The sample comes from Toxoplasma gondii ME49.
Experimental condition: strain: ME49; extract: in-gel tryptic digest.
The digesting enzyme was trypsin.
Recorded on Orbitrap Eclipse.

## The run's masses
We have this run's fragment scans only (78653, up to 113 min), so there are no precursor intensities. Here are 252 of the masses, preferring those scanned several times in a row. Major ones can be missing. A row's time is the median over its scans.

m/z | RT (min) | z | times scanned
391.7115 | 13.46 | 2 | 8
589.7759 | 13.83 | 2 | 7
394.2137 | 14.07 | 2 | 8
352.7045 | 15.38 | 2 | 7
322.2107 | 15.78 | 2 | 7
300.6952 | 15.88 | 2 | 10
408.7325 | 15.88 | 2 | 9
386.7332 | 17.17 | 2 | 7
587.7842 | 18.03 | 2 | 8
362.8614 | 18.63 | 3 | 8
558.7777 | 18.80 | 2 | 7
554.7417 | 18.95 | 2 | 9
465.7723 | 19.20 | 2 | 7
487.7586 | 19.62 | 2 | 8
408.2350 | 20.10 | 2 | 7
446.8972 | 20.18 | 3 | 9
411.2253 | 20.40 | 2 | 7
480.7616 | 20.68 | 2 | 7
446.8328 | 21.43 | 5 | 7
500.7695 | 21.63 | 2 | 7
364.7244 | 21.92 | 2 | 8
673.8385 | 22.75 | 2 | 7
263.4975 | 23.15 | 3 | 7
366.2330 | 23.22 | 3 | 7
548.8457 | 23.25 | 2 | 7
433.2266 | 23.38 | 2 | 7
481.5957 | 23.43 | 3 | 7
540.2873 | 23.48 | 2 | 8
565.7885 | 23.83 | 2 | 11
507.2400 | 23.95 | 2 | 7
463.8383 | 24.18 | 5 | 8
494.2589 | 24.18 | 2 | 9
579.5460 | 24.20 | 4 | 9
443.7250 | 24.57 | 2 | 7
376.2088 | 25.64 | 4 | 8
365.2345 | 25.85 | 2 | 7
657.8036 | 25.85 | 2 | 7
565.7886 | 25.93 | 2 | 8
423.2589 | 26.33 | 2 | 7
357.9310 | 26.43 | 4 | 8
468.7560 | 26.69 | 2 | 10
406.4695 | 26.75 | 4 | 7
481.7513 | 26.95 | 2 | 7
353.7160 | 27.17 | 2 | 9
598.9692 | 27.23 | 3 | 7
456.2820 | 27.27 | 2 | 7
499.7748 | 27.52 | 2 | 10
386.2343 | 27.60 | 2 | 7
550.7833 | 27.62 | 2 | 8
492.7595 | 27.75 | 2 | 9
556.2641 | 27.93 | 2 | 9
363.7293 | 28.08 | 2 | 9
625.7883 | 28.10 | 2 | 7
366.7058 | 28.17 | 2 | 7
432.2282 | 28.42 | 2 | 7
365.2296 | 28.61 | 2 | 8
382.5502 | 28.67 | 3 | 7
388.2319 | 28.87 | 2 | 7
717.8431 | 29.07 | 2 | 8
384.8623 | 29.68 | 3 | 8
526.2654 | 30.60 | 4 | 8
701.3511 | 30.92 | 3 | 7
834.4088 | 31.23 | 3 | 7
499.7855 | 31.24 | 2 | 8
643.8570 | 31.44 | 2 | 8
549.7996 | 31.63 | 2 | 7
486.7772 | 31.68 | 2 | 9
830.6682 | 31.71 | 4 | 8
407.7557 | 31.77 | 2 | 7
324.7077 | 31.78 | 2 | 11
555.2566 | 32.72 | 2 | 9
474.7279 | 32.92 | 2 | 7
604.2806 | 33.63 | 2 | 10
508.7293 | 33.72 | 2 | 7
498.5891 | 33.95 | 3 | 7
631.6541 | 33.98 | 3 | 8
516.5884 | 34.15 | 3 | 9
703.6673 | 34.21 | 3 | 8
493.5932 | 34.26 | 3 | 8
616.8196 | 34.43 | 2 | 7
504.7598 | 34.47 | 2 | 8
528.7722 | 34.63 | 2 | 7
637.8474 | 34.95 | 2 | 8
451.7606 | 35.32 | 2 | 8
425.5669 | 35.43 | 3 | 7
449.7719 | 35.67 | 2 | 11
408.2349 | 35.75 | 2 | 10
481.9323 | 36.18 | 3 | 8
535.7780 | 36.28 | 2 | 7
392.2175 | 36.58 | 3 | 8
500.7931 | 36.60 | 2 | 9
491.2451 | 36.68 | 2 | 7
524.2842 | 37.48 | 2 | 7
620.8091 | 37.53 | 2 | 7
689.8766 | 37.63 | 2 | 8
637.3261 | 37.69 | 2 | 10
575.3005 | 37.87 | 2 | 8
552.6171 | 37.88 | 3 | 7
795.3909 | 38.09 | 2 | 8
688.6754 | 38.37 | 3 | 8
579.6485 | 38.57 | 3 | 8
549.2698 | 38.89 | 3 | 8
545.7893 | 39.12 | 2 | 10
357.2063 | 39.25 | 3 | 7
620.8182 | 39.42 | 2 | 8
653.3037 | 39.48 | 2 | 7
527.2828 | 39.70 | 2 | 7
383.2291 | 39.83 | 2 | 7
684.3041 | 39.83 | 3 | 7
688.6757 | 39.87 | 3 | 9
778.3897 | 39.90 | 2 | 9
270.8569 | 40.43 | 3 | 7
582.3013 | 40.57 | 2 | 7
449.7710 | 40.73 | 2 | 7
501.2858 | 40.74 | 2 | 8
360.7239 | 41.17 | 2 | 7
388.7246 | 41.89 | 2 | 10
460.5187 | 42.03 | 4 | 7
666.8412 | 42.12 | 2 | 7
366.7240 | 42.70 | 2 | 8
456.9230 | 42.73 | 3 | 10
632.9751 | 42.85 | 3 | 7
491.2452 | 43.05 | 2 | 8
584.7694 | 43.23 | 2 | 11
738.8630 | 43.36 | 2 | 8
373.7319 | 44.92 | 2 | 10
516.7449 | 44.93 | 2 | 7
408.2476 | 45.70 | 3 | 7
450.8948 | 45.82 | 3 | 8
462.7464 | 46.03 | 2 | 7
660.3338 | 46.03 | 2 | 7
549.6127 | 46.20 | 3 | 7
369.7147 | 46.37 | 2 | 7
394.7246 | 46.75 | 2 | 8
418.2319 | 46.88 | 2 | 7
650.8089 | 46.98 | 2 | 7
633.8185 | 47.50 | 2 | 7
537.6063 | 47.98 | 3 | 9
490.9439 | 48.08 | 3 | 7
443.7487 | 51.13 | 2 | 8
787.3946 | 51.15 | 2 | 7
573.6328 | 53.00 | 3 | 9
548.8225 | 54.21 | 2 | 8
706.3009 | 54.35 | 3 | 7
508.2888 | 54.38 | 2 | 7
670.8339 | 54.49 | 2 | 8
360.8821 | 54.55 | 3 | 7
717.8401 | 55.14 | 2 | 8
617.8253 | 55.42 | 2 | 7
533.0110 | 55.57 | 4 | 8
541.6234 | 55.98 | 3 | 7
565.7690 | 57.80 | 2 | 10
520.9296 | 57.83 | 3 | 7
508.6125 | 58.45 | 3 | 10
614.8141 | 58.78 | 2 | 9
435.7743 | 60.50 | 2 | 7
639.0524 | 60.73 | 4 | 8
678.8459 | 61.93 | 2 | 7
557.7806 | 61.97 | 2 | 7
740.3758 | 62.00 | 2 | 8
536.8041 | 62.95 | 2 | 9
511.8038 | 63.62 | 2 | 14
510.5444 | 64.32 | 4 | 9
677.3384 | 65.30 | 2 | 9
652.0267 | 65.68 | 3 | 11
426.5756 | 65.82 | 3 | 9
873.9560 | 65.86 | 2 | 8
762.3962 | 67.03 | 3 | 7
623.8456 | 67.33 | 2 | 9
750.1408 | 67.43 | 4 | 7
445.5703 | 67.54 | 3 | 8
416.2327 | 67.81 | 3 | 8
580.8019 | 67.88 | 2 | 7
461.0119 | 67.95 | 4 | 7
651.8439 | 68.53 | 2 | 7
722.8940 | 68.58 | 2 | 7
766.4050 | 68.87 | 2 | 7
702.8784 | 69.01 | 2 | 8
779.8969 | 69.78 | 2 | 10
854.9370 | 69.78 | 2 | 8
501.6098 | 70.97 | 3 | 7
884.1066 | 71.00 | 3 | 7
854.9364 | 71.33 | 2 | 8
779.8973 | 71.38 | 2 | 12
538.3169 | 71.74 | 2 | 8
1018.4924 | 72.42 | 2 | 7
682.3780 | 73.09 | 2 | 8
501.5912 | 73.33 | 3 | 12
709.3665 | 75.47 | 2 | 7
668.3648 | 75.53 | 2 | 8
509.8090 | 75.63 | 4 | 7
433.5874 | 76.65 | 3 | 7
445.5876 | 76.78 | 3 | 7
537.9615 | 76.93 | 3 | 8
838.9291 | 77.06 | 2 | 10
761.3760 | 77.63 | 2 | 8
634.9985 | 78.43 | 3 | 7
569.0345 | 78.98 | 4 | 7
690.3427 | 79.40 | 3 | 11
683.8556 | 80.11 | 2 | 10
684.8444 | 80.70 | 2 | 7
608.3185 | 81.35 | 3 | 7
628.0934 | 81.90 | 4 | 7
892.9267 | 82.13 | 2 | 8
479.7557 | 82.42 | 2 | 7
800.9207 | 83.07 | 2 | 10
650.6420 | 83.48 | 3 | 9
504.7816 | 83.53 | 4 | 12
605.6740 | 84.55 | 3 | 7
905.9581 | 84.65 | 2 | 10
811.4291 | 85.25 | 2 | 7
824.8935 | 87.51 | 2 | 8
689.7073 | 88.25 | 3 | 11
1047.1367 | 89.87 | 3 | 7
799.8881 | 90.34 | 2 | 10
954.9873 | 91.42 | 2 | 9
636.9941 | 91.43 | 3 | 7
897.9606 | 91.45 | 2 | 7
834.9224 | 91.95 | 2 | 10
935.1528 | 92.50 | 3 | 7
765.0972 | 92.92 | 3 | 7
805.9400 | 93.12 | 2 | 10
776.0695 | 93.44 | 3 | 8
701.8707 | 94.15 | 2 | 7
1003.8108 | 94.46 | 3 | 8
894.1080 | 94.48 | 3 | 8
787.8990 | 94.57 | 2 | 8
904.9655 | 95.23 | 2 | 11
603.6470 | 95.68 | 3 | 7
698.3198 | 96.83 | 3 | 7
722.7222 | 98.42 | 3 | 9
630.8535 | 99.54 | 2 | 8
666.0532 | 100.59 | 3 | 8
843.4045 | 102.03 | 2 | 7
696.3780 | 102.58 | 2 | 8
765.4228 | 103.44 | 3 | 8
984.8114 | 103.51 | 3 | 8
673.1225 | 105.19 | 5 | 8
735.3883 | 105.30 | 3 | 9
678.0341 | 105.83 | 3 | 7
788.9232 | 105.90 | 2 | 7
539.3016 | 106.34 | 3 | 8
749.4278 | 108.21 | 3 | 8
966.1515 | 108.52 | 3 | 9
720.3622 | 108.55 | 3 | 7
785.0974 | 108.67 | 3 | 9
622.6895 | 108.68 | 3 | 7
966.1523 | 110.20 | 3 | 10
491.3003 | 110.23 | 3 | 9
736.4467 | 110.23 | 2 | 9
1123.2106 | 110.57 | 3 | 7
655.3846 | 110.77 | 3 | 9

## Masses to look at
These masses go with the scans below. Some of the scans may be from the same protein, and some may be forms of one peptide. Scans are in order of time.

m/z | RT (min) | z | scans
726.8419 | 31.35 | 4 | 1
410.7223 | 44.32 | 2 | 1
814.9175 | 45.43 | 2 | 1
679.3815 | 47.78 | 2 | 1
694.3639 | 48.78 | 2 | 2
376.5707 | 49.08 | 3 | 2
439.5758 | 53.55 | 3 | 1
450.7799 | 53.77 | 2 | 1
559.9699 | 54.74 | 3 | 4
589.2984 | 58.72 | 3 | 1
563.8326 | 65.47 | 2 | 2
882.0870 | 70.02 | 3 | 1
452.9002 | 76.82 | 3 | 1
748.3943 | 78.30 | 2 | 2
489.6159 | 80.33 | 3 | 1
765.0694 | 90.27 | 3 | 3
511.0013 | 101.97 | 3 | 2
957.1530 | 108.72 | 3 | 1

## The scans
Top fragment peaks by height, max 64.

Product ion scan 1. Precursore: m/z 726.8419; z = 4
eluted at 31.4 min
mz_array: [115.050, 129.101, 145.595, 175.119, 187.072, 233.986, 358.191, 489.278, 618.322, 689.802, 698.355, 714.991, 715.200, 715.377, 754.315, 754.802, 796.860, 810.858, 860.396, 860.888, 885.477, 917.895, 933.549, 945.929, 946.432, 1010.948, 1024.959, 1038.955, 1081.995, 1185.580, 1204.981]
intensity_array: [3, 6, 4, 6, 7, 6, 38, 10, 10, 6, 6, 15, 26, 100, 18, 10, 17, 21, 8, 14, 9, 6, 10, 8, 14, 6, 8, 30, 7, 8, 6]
Candidates, best first:
1) GGGEGQARPGDDTHDGIVGGGEGLPEGEKR [0.90]
Peak identities: y1 at 175.119, y4 at 489.278, y5 at 618.322, y6 at 715.377, y6^2 at 358.191, y8 at 885.477, y12 at 1185.580, b2 at 115.050, b16^2 at 754.315, b17^2 at 810.858, b18^2 at 860.396, b21^2 at 945.929, b23^2 at 1038.955, y6-NH3 at 698.355, y20-NH3^2 at 1010.948, int(GE) at 187.072, b21^2+i at 946.432

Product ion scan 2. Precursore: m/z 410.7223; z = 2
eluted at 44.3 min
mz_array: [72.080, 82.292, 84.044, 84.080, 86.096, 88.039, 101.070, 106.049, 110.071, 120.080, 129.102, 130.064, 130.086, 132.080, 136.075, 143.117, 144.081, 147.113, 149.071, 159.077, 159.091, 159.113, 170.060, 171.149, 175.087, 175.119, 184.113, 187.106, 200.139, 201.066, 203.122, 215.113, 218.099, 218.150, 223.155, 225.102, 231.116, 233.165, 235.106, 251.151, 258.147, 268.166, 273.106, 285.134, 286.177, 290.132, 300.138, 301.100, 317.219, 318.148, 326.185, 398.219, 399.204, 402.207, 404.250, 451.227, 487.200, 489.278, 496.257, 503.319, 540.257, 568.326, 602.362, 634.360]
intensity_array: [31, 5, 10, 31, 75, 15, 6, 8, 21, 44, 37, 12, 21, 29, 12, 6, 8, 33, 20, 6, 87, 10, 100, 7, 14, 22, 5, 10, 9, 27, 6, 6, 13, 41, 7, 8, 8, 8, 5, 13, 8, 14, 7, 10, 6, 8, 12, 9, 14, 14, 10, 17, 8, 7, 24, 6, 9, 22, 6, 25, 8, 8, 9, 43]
Candidates, best first:
1) WMVSVAK [0.99]
Peak identities: y1 at 147.113, y2 at 218.150, y3 at 317.219, y4 at 404.250, y5 at 503.319, y6 at 634.360, y1-H2O at 129.102, y1-NH3 at 130.086, y2-H2O at 200.139, a2 at 290.132, precursor-NH3^2 at 402.207, int(SVA) at 258.147, int(VSV-H2O) at 268.166, int(VSV) at 286.177, int(MVS-H2O) at 300.138, int(MVS) at 318.148, imm V at 72.080, imm K-NH3 at 84.080, imm W at 159.091

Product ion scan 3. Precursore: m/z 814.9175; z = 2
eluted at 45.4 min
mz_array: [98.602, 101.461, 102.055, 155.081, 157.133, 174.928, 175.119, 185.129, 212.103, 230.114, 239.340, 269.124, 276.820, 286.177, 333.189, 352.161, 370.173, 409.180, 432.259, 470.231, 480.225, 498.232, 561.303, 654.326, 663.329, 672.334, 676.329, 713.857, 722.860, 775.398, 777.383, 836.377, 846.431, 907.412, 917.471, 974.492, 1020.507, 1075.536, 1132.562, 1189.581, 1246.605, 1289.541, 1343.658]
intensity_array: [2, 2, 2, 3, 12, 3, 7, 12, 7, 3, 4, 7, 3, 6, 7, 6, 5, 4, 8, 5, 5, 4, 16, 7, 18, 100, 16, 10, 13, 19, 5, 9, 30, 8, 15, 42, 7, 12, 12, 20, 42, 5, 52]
Candidates, best first:
1) ALTPGGGTGAAVDEVGTR [0.99]
Peak identities: y1 at 175.119, y3 at 333.189, y4 at 432.259, y5 at 561.303, y6 at 676.329, y7 at 775.398, y8 at 846.431, y9 at 917.471, y10 at 974.492, y11 at 1075.536, y12 at 1132.562, y13 at 1189.581, y14 at 1246.605, y15 at 1343.658, y15^2 at 672.334, y16^2 at 722.860, b2 at 185.129, b3 at 286.177, y15-H2O^2 at 663.329, y16-H2O^2 at 713.857, a2 at 157.133, int(PG) at 155.081, int(PGG) at 212.103, int(TGA) at 230.114, int(PGGG) at 269.124, int(PGGGT) at 370.173, imm E at 102.055

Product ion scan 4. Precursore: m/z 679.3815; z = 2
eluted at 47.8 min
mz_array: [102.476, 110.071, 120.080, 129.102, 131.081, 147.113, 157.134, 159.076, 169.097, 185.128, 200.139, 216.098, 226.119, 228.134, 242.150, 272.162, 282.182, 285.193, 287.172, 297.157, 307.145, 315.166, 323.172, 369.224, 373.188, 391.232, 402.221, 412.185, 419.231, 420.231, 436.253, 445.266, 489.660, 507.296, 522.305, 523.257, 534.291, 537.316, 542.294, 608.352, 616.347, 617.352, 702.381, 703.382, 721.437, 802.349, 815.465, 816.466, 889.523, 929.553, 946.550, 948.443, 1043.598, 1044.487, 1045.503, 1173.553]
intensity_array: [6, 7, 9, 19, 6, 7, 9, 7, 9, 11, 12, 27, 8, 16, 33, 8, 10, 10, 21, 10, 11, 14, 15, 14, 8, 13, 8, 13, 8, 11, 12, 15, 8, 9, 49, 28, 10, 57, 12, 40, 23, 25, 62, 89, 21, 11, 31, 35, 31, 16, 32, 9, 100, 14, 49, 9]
Candidates, best first:
1) LGGSPGPALAPAPPR [0.99]
Peak identities: y3 at 369.224, y5 at 537.316, y6 at 608.352, y7 at 721.437, y9 at 889.523, y9^2 at 445.266, y10 at 946.550, y11 at 1043.598, y11^2 at 522.305, b3 at 228.134, b4 at 315.166, b4-H2O at 297.157, a3 at 200.139, a4 at 287.172, int(GPA) at 226.119, int(PAL) at 282.182, int(PGPA) at 323.172, int(PGPAL) at 436.253, int(PGPALA) at 507.296
Likely co-fragmented peptide: SAGVNIIPASTGAAK, charge 2, m/z 678.88; its peaks: y1 at 147.113, b2 at 159.076, b3 at 216.098, y6 at 534.291, b6 at 542.294, y8 at 702.381, y9 at 815.465

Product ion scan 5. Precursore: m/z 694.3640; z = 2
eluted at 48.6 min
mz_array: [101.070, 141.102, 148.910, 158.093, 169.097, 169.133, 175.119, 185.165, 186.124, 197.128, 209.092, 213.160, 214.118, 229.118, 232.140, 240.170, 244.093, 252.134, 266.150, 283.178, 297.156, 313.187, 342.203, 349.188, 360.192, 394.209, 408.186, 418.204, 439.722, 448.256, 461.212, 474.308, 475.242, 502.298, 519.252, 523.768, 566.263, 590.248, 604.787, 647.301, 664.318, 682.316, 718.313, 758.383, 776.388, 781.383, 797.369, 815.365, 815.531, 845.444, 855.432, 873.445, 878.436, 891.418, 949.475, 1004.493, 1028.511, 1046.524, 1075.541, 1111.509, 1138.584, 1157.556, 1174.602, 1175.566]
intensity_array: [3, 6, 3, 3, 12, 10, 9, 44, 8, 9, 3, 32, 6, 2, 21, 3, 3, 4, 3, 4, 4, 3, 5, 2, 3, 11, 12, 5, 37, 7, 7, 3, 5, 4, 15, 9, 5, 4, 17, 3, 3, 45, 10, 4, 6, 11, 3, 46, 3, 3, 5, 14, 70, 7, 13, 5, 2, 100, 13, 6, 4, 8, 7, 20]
Candidates, best first:
1) LVEPAPVYTADGR [0.99]
Peak identities: y1 at 175.119, y2 at 232.140, y4 at 418.204, y5 at 519.252, y6 at 682.316, y7 at 781.383, y8 at 878.436, y8^2 at 439.722, y9 at 949.475, y9^2 at 475.242, y10 at 1046.524, y10^2 at 523.768, y11 at 1175.566, b2 at 213.160, b3 at 342.203, y1-NH3 at 158.093, y10-H2O at 1028.511, y11-H2O at 1157.556, b11-H2O at 1138.584, a2 at 185.165, int(PA-CO) at 141.102, int(PA) at 169.097, int(PV-CO) at 169.133, int(PV) at 197.128, int(VE) at 229.118, int(ADG) at 244.093, int(PAP) at 266.150, int(PVY) at 360.192, int(PVYTAD) at 647.301

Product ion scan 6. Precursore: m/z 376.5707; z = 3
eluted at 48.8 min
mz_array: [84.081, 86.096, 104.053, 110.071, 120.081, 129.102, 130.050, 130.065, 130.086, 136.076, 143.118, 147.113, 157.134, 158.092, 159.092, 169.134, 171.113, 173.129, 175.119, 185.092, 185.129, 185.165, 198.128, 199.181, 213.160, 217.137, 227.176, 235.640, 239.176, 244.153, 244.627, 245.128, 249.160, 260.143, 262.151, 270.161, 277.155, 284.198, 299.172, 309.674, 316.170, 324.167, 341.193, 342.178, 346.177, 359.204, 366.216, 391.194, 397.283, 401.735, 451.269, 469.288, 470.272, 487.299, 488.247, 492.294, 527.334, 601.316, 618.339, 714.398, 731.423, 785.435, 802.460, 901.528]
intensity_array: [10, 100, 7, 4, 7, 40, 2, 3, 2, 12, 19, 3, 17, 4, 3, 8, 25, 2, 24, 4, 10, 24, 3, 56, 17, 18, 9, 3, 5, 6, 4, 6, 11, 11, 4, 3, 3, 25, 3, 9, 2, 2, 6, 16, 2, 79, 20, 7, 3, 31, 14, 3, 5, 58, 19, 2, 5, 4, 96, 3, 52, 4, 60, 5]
Candidates, best first:
1) LVLALESRAR [0.90]
Peak identities: y1 at 175.119, y5 at 618.339, y5^2 at 309.674, y6 at 731.423, y6^2 at 366.216, y7 at 802.460, y7^2 at 401.735, b2 at 213.160, b4 at 397.283, y1-NH3 at 158.092, y5-NH3 at 601.316, y6-NH3 at 714.398, y7-NH3 at 785.435, a2 at 185.165, int(LA-CO) at 157.134, int(LA) at 185.129, int(VLA) at 284.198, imm L/I at 86.096

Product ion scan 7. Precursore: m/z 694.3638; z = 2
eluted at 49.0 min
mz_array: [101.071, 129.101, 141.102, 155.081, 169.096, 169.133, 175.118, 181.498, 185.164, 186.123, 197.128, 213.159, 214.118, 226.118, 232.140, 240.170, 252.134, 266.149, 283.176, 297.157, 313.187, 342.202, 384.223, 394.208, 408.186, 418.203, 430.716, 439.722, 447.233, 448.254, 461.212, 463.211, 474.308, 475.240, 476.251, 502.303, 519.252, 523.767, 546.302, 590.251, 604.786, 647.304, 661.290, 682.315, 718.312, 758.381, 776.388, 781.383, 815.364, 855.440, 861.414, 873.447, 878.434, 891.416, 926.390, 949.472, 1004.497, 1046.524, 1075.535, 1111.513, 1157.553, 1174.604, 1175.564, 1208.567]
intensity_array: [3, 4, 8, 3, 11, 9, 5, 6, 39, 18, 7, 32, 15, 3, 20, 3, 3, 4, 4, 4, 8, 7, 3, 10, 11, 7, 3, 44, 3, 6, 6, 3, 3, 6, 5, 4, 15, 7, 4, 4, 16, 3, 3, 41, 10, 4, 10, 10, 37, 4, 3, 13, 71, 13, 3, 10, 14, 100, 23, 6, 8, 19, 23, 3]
Same precursor as scan 5 and at about the same time. Shared peaks include scan 5's y7, y8, y8^2, y9, y9^2, y10, y10^2 and y11.
Candidates, best first:
1) LVEPAPVYTADGR [0.99]
Peak identities: y1 at 175.118, y2 at 232.140, y4 at 418.203, y5 at 519.252, y6 at 682.315, y7 at 781.383, y8 at 878.434, y8^2 at 439.722, y9 at 949.472, y9^2 at 475.240, y10 at 1046.524, y10^2 at 523.767, y11 at 1175.564, b2 at 213.159, b3 at 342.202, y8-NH3 at 861.414, y8-H2O^2 at 430.716, y11-H2O at 1157.553, a2 at 185.164, int(PA-CO) at 141.102, int(PA) at 169.096, int(PV-CO) at 169.133, int(PV) at 197.128, int(PAP) at 266.149, int(PVYTAD) at 647.304

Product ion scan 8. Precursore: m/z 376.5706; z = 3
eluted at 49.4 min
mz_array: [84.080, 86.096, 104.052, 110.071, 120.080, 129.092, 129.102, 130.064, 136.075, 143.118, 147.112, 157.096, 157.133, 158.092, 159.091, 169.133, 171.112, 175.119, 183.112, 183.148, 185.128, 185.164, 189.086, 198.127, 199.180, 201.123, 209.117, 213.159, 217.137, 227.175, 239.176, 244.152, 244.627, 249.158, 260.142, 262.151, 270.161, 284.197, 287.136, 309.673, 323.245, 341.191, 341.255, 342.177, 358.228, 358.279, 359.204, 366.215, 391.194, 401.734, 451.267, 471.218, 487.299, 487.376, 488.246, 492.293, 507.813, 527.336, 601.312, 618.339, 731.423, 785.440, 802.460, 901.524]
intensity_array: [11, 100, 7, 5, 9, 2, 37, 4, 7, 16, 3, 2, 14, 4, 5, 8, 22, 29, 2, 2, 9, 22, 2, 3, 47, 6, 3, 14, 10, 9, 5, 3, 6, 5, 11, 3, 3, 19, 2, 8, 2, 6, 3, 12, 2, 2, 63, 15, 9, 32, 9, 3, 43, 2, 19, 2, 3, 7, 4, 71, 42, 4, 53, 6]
Same precursor as scan 6. The peaks in common include scan 6's b2, y1, y5, y5^2, y6, y6^2, y7 and y7^2.
Candidates, best first:
1) LVLALESRAR [0.90]
Peak identities: y1 at 175.119, y5 at 618.339, y5^2 at 309.673, y6 at 731.423, y6^2 at 366.215, y7 at 802.460, y7^2 at 401.734, y9^2 at 507.813, b2 at 213.159, y1-NH3 at 158.092, y5-NH3 at 601.312, y7-NH3 at 785.440, a2 at 185.164, imm L/I at 86.096

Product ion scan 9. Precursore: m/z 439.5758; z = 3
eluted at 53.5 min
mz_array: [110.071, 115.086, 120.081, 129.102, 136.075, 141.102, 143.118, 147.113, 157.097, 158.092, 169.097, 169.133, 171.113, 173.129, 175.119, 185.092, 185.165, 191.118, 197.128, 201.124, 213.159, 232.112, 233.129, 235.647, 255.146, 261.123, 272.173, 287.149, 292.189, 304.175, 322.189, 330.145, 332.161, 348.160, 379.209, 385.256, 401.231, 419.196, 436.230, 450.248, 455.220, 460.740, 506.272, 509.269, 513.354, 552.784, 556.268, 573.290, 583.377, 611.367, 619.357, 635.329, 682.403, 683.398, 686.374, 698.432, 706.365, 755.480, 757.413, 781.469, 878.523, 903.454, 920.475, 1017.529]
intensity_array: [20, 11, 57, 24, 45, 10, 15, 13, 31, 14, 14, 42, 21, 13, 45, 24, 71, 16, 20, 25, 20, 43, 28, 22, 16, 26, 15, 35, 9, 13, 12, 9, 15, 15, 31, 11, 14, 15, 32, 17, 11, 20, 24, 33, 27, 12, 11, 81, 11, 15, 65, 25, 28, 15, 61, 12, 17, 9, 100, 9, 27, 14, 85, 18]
Candidates, best first:
1) VLSPYALHNFR [0.99]
Peak identities: y1 at 175.119, y2 at 322.189, y3 at 436.230, y4 at 573.290, y4^2 at 287.149, y5 at 686.374, y6 at 757.413, y6^2 at 379.209, y7 at 920.475, y7^2 at 460.740, y8 at 1017.529, y8^2 at 509.269, y9^2 at 552.784, b2 at 213.159, y1-NH3 at 158.092, y2-H2O at 304.175, y4-NH3 at 556.268, y7-NH3 at 903.454, a2 at 185.165, int(SP-CO) at 157.097, int(LS-CO) at 173.129, int(SP) at 185.092, int(LS) at 201.124, int(PY-CO) at 233.129, int(PY) at 261.123, int(PYA) at 332.161, int(SPYA) at 419.196, imm H at 110.071, imm F at 120.081, imm Y at 136.075

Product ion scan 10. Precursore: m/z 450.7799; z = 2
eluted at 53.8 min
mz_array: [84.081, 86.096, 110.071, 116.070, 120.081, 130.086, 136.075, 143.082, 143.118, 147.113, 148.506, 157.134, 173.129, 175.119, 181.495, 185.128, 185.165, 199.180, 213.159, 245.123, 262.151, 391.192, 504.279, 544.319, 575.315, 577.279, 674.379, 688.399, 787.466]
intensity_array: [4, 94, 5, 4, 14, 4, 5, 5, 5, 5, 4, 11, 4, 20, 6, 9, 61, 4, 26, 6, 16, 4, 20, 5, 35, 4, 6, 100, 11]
Against scan 8, this peptide measures about 227.14 Da lighter. Recurring here: that scan's b2 and y1. Moved by the same mass: that scan's y5 to 391.192 (y3 here), y6 to 504.279 (y4 here), y7 to 575.315 (y5 here).
Candidates, best first:
1) LVLALESR [0.99]
Peak identities: y1 at 175.119, y2 at 262.151, y3 at 391.192, y4 at 504.279, y5 at 575.315, y6 at 688.399, y7 at 787.466, b2 at 213.159, y2-NH3 at 245.123, a2 at 185.165, int(LA-CO) at 157.134, int(LA) at 185.128, imm L/I at 86.096

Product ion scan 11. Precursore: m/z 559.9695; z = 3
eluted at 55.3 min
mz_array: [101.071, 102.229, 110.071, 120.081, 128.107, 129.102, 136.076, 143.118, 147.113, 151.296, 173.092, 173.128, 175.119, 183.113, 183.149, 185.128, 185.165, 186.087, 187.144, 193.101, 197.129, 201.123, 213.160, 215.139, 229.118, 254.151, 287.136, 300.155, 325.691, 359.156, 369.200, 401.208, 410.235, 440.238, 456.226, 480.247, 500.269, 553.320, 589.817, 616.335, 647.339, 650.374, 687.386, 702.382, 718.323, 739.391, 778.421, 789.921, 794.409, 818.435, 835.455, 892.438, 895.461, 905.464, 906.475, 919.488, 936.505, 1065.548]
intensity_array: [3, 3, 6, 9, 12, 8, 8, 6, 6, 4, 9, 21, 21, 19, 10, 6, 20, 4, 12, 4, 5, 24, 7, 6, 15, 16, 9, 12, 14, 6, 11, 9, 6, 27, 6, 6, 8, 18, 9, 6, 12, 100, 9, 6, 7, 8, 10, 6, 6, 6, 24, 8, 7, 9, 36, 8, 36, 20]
Candidates, best first:
1) VTALDLETGQPIAGHR [0.99]
Peak identities: y1 at 175.119, y3 at 369.200, y4 at 440.238, y5 at 553.320, y6 at 650.374, y6^2 at 325.691, y7 at 778.421, y8 at 835.455, y9 at 936.505, y10 at 1065.548, y11^2 at 589.817, y12^2 at 647.339, y14^2 at 739.391, y15^2 at 789.921, b2 at 201.123, b5 at 500.269, y8-NH3 at 818.435, y9-NH3 at 919.488, b2-H2O at 183.113, b3-H2O at 254.151, a2 at 173.128, int(TA) at 173.092, int(AL) at 185.128, int(GQ) at 186.087, int(LD) at 229.118, int(TGQ) at 287.136, int(ALD) at 300.155, imm Q at 101.071, imm H at 110.071

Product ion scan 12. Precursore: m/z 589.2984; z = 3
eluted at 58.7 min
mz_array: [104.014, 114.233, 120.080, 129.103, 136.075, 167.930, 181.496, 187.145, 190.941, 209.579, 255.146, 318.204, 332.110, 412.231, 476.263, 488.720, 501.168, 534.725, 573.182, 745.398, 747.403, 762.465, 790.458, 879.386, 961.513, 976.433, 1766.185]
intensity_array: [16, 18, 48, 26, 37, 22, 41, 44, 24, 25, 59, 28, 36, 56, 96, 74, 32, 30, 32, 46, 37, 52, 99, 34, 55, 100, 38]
Candidates, best first:
1) RSPAPPLAPGAC[Carbamidomethyl]DPFGR [0.90]
Peak identities: y4 at 476.263, y8 at 879.386, y9 at 976.433, y9^2 at 488.720, b4 at 412.231, b5^2 at 255.146, b8 at 790.458, a8 at 762.465, imm F at 120.080

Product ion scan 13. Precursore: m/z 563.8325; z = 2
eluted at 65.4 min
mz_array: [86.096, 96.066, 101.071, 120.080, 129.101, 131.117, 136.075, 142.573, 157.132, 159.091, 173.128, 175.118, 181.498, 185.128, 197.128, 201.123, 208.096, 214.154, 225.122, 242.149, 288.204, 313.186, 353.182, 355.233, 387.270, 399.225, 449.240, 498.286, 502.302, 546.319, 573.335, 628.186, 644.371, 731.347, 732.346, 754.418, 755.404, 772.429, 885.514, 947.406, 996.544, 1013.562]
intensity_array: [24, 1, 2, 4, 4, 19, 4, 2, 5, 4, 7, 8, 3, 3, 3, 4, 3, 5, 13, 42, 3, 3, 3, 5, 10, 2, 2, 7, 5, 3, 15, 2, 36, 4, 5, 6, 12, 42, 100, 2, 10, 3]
Candidates, best first:
1) LQLQAADVLR [0.99]
Peak identities: y1 at 175.118, y2 at 288.204, y3 at 387.270, y4 at 502.302, y5 at 573.335, y6 at 644.371, y7 at 772.429, y8 at 885.514, y9 at 1013.562, b2 at 242.149, b3 at 355.233, y7-H2O at 754.418, y7-NH3 at 755.404, y9-NH3 at 996.544, y9-H2O^2 at 498.286, b2-NH3 at 225.122, a2 at 214.154, int(LQA) at 313.186, int(ADVL) at 399.225, imm L/I at 86.096, imm Q at 101.071

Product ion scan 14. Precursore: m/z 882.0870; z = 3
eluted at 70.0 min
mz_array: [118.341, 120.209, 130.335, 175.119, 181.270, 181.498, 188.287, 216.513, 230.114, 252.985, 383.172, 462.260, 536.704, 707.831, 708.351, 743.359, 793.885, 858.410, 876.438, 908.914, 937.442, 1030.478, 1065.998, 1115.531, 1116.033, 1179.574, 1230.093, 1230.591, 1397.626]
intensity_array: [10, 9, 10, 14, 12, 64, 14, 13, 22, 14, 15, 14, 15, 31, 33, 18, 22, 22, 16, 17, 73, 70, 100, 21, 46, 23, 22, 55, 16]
Candidates, best first:
1) GQTGAVAWGTETAPSAPADVAEDMRR [0.99]
Peak identities: y1 at 175.119, y3 at 462.260, y7 at 876.438, y13^2 at 707.831, y14^2 at 743.359, y15^2 at 793.885, y16^2 at 858.410, y18^2 at 937.442, y19^2 at 1030.478, y20^2 at 1065.998, y21^2 at 1115.531, y23^2 at 1179.574, y24^2 at 1230.093, b13 at 1230.591, b15-NH3 at 1397.626, int(QT) at 230.114, y21^2+i at 1116.033

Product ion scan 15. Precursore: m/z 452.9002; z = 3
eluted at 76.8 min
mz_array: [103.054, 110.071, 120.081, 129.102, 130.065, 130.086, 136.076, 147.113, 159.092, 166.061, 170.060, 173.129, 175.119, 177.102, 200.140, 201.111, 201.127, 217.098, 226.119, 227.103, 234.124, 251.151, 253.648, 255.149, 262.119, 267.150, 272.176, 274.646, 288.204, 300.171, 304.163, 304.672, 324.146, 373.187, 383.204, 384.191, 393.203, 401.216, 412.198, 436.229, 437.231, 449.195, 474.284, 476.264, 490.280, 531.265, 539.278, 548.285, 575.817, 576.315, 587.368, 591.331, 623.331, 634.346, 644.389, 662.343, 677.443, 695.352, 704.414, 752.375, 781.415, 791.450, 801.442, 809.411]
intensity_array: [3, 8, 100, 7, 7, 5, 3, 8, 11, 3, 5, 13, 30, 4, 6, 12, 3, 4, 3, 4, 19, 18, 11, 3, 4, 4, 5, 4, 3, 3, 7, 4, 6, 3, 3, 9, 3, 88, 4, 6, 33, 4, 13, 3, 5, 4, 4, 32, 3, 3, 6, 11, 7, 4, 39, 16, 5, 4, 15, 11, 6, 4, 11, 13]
Candidates, best first:
1) IHWPAGFFPER [0.99]
Peak identities: y1 at 175.119, y2 at 304.163, y3 at 401.216, y3^2 at 201.111, y4 at 548.285, y4^2 at 274.646, y5 at 695.352, y6 at 752.375, b2 at 251.151, b3 at 437.231, b6 at 662.343, b7 at 809.411, y3-H2O at 383.204, y3-NH3 at 384.191, a6 at 634.346, a7 at 781.415, int(PAG) at 226.119, int(PE) at 227.103, int(HW) at 324.146, int(PAGF) at 373.187, int(WPAG) at 412.198, imm H at 110.071, imm F at 120.081, imm W at 159.092

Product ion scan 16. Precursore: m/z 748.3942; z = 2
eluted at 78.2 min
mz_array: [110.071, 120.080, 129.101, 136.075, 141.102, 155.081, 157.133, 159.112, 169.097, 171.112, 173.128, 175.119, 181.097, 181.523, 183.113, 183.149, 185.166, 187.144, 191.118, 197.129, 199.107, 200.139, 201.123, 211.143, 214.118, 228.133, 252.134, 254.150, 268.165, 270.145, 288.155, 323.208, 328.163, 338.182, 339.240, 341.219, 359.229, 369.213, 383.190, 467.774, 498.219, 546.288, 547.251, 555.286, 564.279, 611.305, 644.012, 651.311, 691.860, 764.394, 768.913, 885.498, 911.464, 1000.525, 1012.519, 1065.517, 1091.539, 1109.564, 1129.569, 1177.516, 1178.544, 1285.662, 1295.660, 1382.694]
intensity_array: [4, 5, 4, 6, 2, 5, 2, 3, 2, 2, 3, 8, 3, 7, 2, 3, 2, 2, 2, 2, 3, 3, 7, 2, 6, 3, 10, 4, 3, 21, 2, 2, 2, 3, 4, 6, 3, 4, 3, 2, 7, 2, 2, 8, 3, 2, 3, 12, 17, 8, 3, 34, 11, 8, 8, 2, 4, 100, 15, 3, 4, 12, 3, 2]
Candidates, best first:
1) LSSVPTFLSPEYR [0.99]
Peak identities: y1 at 175.119, y2 at 338.182, y4 at 564.279, y5 at 651.311, y6 at 764.394, y7 at 911.464, y8 at 1012.519, y9 at 1109.564, y9^2 at 555.286, y11 at 1295.660, y12 at 1382.694, y12^2 at 691.860, b2 at 201.123, b3 at 288.155, y4-NH3 at 547.251, b2-H2O at 183.113, b3-H2O at 270.145, b4-H2O at 369.213, a2 at 173.128, int(PT-CO) at 171.112, int(PT-H2O) at 181.097, int(VP) at 197.129, int(PT) at 199.107, imm F at 120.080, imm Y at 136.075

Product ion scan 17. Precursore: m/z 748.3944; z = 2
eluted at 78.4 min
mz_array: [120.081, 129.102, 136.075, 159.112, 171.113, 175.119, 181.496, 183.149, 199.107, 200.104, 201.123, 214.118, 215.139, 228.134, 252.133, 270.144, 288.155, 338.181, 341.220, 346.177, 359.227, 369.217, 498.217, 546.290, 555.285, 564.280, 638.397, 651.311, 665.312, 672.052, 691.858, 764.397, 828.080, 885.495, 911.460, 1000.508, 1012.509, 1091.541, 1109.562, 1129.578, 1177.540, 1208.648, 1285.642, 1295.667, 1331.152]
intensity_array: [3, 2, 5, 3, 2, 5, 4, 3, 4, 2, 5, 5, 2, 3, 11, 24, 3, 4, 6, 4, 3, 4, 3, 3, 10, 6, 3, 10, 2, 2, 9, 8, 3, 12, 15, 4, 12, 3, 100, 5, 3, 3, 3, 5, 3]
The same precursor as scan 16 and at about the same time. The peaks in common include scan 16's y5, y6, y7, y8, y9, y9^2, y11 and y12^2.
Candidates, best first:
1) LSSVPTFLSPEYR [0.99]
Peak identities: y1 at 175.119, y2 at 338.181, y4 at 564.280, y5 at 651.311, y6 at 764.397, y7 at 911.460, y8 at 1012.509, y9 at 1109.562, y9^2 at 555.285, y10 at 1208.648, y11 at 1295.667, y12^2 at 691.858, b2 at 201.123, b3 at 288.155, y9-H2O at 1091.541, y9-H2O^2 at 546.290, b3-H2O at 270.144, b4-H2O at 369.217, int(PT-CO) at 171.113, int(PT) at 199.107, int(PTF) at 346.177, imm F at 120.081, imm Y at 136.075

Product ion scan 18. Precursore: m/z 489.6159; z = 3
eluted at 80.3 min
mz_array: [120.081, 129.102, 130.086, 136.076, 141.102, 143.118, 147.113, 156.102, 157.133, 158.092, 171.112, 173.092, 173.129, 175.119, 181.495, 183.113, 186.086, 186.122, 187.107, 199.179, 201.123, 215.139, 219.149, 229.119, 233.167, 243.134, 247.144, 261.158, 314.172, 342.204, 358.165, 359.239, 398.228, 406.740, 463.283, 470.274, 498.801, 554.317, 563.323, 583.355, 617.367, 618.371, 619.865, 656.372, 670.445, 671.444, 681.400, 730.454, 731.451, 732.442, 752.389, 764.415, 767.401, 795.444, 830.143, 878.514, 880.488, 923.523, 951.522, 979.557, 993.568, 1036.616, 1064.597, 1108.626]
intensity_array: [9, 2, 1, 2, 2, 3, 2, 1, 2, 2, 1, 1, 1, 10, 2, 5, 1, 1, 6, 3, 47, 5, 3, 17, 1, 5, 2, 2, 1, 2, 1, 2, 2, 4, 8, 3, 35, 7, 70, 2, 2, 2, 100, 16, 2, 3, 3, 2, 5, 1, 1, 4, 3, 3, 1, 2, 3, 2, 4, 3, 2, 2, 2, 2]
Candidates, best first:
1) DLLEAIRPAELAR [0.99]
Peak identities: y1 at 175.119, y3 at 359.239, y6 at 656.372, y7^2 at 406.740, y8^2 at 463.283, y9^2 at 498.801, y10^2 at 563.323, y11^2 at 619.865, b2 at 229.119, b3 at 342.204, b9 at 979.557, y1-NH3 at 158.092, y4-H2O at 470.274, y7-NH3 at 795.444, y7-NH3^2 at 398.228, y10-H2O^2 at 554.317, a2 at 201.123, int(LE-CO) at 215.139, int(LE) at 243.134, int(LEA) at 314.172

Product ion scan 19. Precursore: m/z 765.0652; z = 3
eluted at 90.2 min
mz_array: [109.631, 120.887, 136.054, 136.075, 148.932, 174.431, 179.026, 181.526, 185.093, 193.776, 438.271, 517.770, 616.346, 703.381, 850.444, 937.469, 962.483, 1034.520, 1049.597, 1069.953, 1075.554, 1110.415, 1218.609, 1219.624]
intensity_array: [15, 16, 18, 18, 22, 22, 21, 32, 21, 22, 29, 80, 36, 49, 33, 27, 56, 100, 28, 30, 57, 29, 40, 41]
Candidates, best first:
1) VDDDKLYLLPSPSFSSSPLGR [0.90]
Peak identities: y6 at 616.346, y7 at 703.381, y8 at 850.444, y9 at 937.469, y10 at 1034.520, y10^2 at 517.770, y12 at 1218.609, b8 at 962.483, b9 at 1075.554, int(PS) at 185.093, imm Y at 136.075

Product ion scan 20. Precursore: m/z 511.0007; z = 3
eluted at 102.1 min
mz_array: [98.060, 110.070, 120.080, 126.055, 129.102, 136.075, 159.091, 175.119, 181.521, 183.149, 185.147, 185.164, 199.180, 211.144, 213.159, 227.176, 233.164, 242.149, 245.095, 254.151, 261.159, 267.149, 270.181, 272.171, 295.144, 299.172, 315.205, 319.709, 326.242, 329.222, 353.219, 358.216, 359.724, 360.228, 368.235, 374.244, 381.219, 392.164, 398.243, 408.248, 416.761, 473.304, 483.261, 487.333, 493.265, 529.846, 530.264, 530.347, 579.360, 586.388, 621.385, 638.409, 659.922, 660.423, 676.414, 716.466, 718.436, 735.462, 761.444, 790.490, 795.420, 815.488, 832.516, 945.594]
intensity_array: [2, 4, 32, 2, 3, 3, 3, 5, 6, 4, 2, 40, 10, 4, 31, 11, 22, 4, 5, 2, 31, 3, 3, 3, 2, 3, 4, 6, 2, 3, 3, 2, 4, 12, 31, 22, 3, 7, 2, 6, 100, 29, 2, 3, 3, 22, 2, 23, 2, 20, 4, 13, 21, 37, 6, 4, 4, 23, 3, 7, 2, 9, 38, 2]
Candidates, best first:
1) VLFLLLPPPLRPR [0.99]
Peak identities: y1 at 175.119, y2 at 272.171, y5 at 638.409, y5^2 at 319.709, y6 at 735.462, y6^2 at 368.235, y7 at 832.516, y7^2 at 416.761, y8 at 945.594, y9^2 at 529.846, y11^2 at 659.922, y12^2 at 716.466, b2 at 213.159, b3 at 360.228, y5-NH3 at 621.385, y6-NH3 at 718.436, y6-NH3^2 at 359.724, y7-NH3 at 815.488, y7-NH3^2 at 408.248, a2 at 185.164, int(LP-CO) at 183.149, int(LL-CO) at 199.180, int(LP) at 211.144, int(LL) at 227.176, int(LF-CO) at 233.164, int(LF) at 261.159, int(LFL) at 374.244, imm F at 120.080, y9^2+i at 530.347

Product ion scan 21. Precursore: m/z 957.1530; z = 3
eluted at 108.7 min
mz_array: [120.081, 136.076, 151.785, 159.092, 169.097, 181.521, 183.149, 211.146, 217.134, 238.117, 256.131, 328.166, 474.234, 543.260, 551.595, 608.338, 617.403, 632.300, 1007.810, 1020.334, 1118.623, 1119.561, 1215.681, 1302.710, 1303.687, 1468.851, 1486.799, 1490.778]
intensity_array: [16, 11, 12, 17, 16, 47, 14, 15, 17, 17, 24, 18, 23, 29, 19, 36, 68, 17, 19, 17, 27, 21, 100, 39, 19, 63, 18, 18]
Candidates, best first:
1) ASPASFAPSFAPFTSTSPSQNTAPLFLK [0.90]
Peak identities: y5 at 617.403, y10 at 1118.623, y11 at 1215.681, y11^2 at 608.338, y12 at 1302.710, y14 at 1490.778, y21^2 at 1119.561, b3 at 256.131, b7 at 632.300, b3-H2O at 238.117, b6-H2O at 543.260, int(PA) at 169.097, int(PL-CO) at 183.149, int(PL) at 211.146, int(PASFA) at 474.234, imm F at 120.081

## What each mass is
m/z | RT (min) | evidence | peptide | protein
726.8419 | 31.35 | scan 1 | GGGEGQARPGDDTHDGIVGGGEGLPEGEKR | non-specific serine/threonine protein kinase (S8F350)
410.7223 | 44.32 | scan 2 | WMVSVAK | Protein kinase (Incomplete catalytic triad) (S8EWA2)
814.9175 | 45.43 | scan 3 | ALTPGGGTGAAVDEVGTR | non-specific serine/threonine protein kinase (S8F350)
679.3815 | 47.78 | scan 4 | LGGSPGPALAPAPPR | non-specific serine/threonine protein kinase (S8F350)
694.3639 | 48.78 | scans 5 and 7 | LVEPAPVYTADGR | Protein kinase (Incomplete catalytic triad) (S8EWA2)
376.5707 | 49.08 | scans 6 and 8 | LVLALESRAR | non-specific serine/threonine protein kinase (S8F350)
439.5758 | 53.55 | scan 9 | VLSPYALHNFR | non-specific serine/threonine protein kinase (S8F350)
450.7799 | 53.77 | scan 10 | LVLALESR | non-specific serine/threonine protein kinase (S8F350)
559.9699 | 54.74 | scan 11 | VTALDLETGQPIAGHR | non-specific serine/threonine protein kinase (S8F350)
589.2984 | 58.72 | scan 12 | RSPAPPLAPGAC[Carbamidomethyl]DPFGR | non-specific serine/threonine protein kinase (S8F350)
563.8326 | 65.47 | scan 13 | LQLQAADVLR | Protein kinase (Incomplete catalytic triad) (S8EWA2)
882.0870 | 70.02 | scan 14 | GQTGAVAWGTETAPSAPADVAEDMRR | non-specific serine/threonine protein kinase (S8F350)
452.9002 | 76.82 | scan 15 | IHWPAGFFPER | Protein kinase (Incomplete catalytic triad) (S8EWA2)
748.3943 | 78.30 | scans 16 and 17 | LSSVPTFLSPEYR | Protein kinase (Incomplete catalytic triad) (S8EWA2)
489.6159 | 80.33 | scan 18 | DLLEAIRPAELAR | non-specific serine/threonine protein kinase (S8F350)
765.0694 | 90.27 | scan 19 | VDDDKLYLLPSPSFSSSPLGR | non-specific serine/threonine protein kinase (S8F350)
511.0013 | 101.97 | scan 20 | VLFLLLPPPLRPR | non-specific serine/threonine protein kinase (S8F350)
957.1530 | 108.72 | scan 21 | ASPASFAPSFAPFTSTSPSQNTAPLFLK | non-specific serine/threonine protein kinase (S8F350)

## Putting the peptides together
- Scans 1, 3, 4, 6, 8, 9, 10, 11, 12, 14, 18, 19, 20 and 21: 13 peptides of non-specific serine/threonine protein kinase (TGME49_229630, S8F350). These scans cover residues 1980-1995, 2167-2187, 2224-2251, 2418-2432, 2576-2586, 2714-2731, 2968-2980, 3179-3214, 3377-3393, 3542-3571 and 4665-4677 of its 5072 residues.
- Scans 2, 5, 7, 13, 15, 16 and 17: 5 peptides of Protein kinase (Incomplete catalytic triad) (TGME49_236620, S8EWA2). These scans cover residues 20-30, 221-233, 383-389, 391-403 and 498-507 of its 556 residues.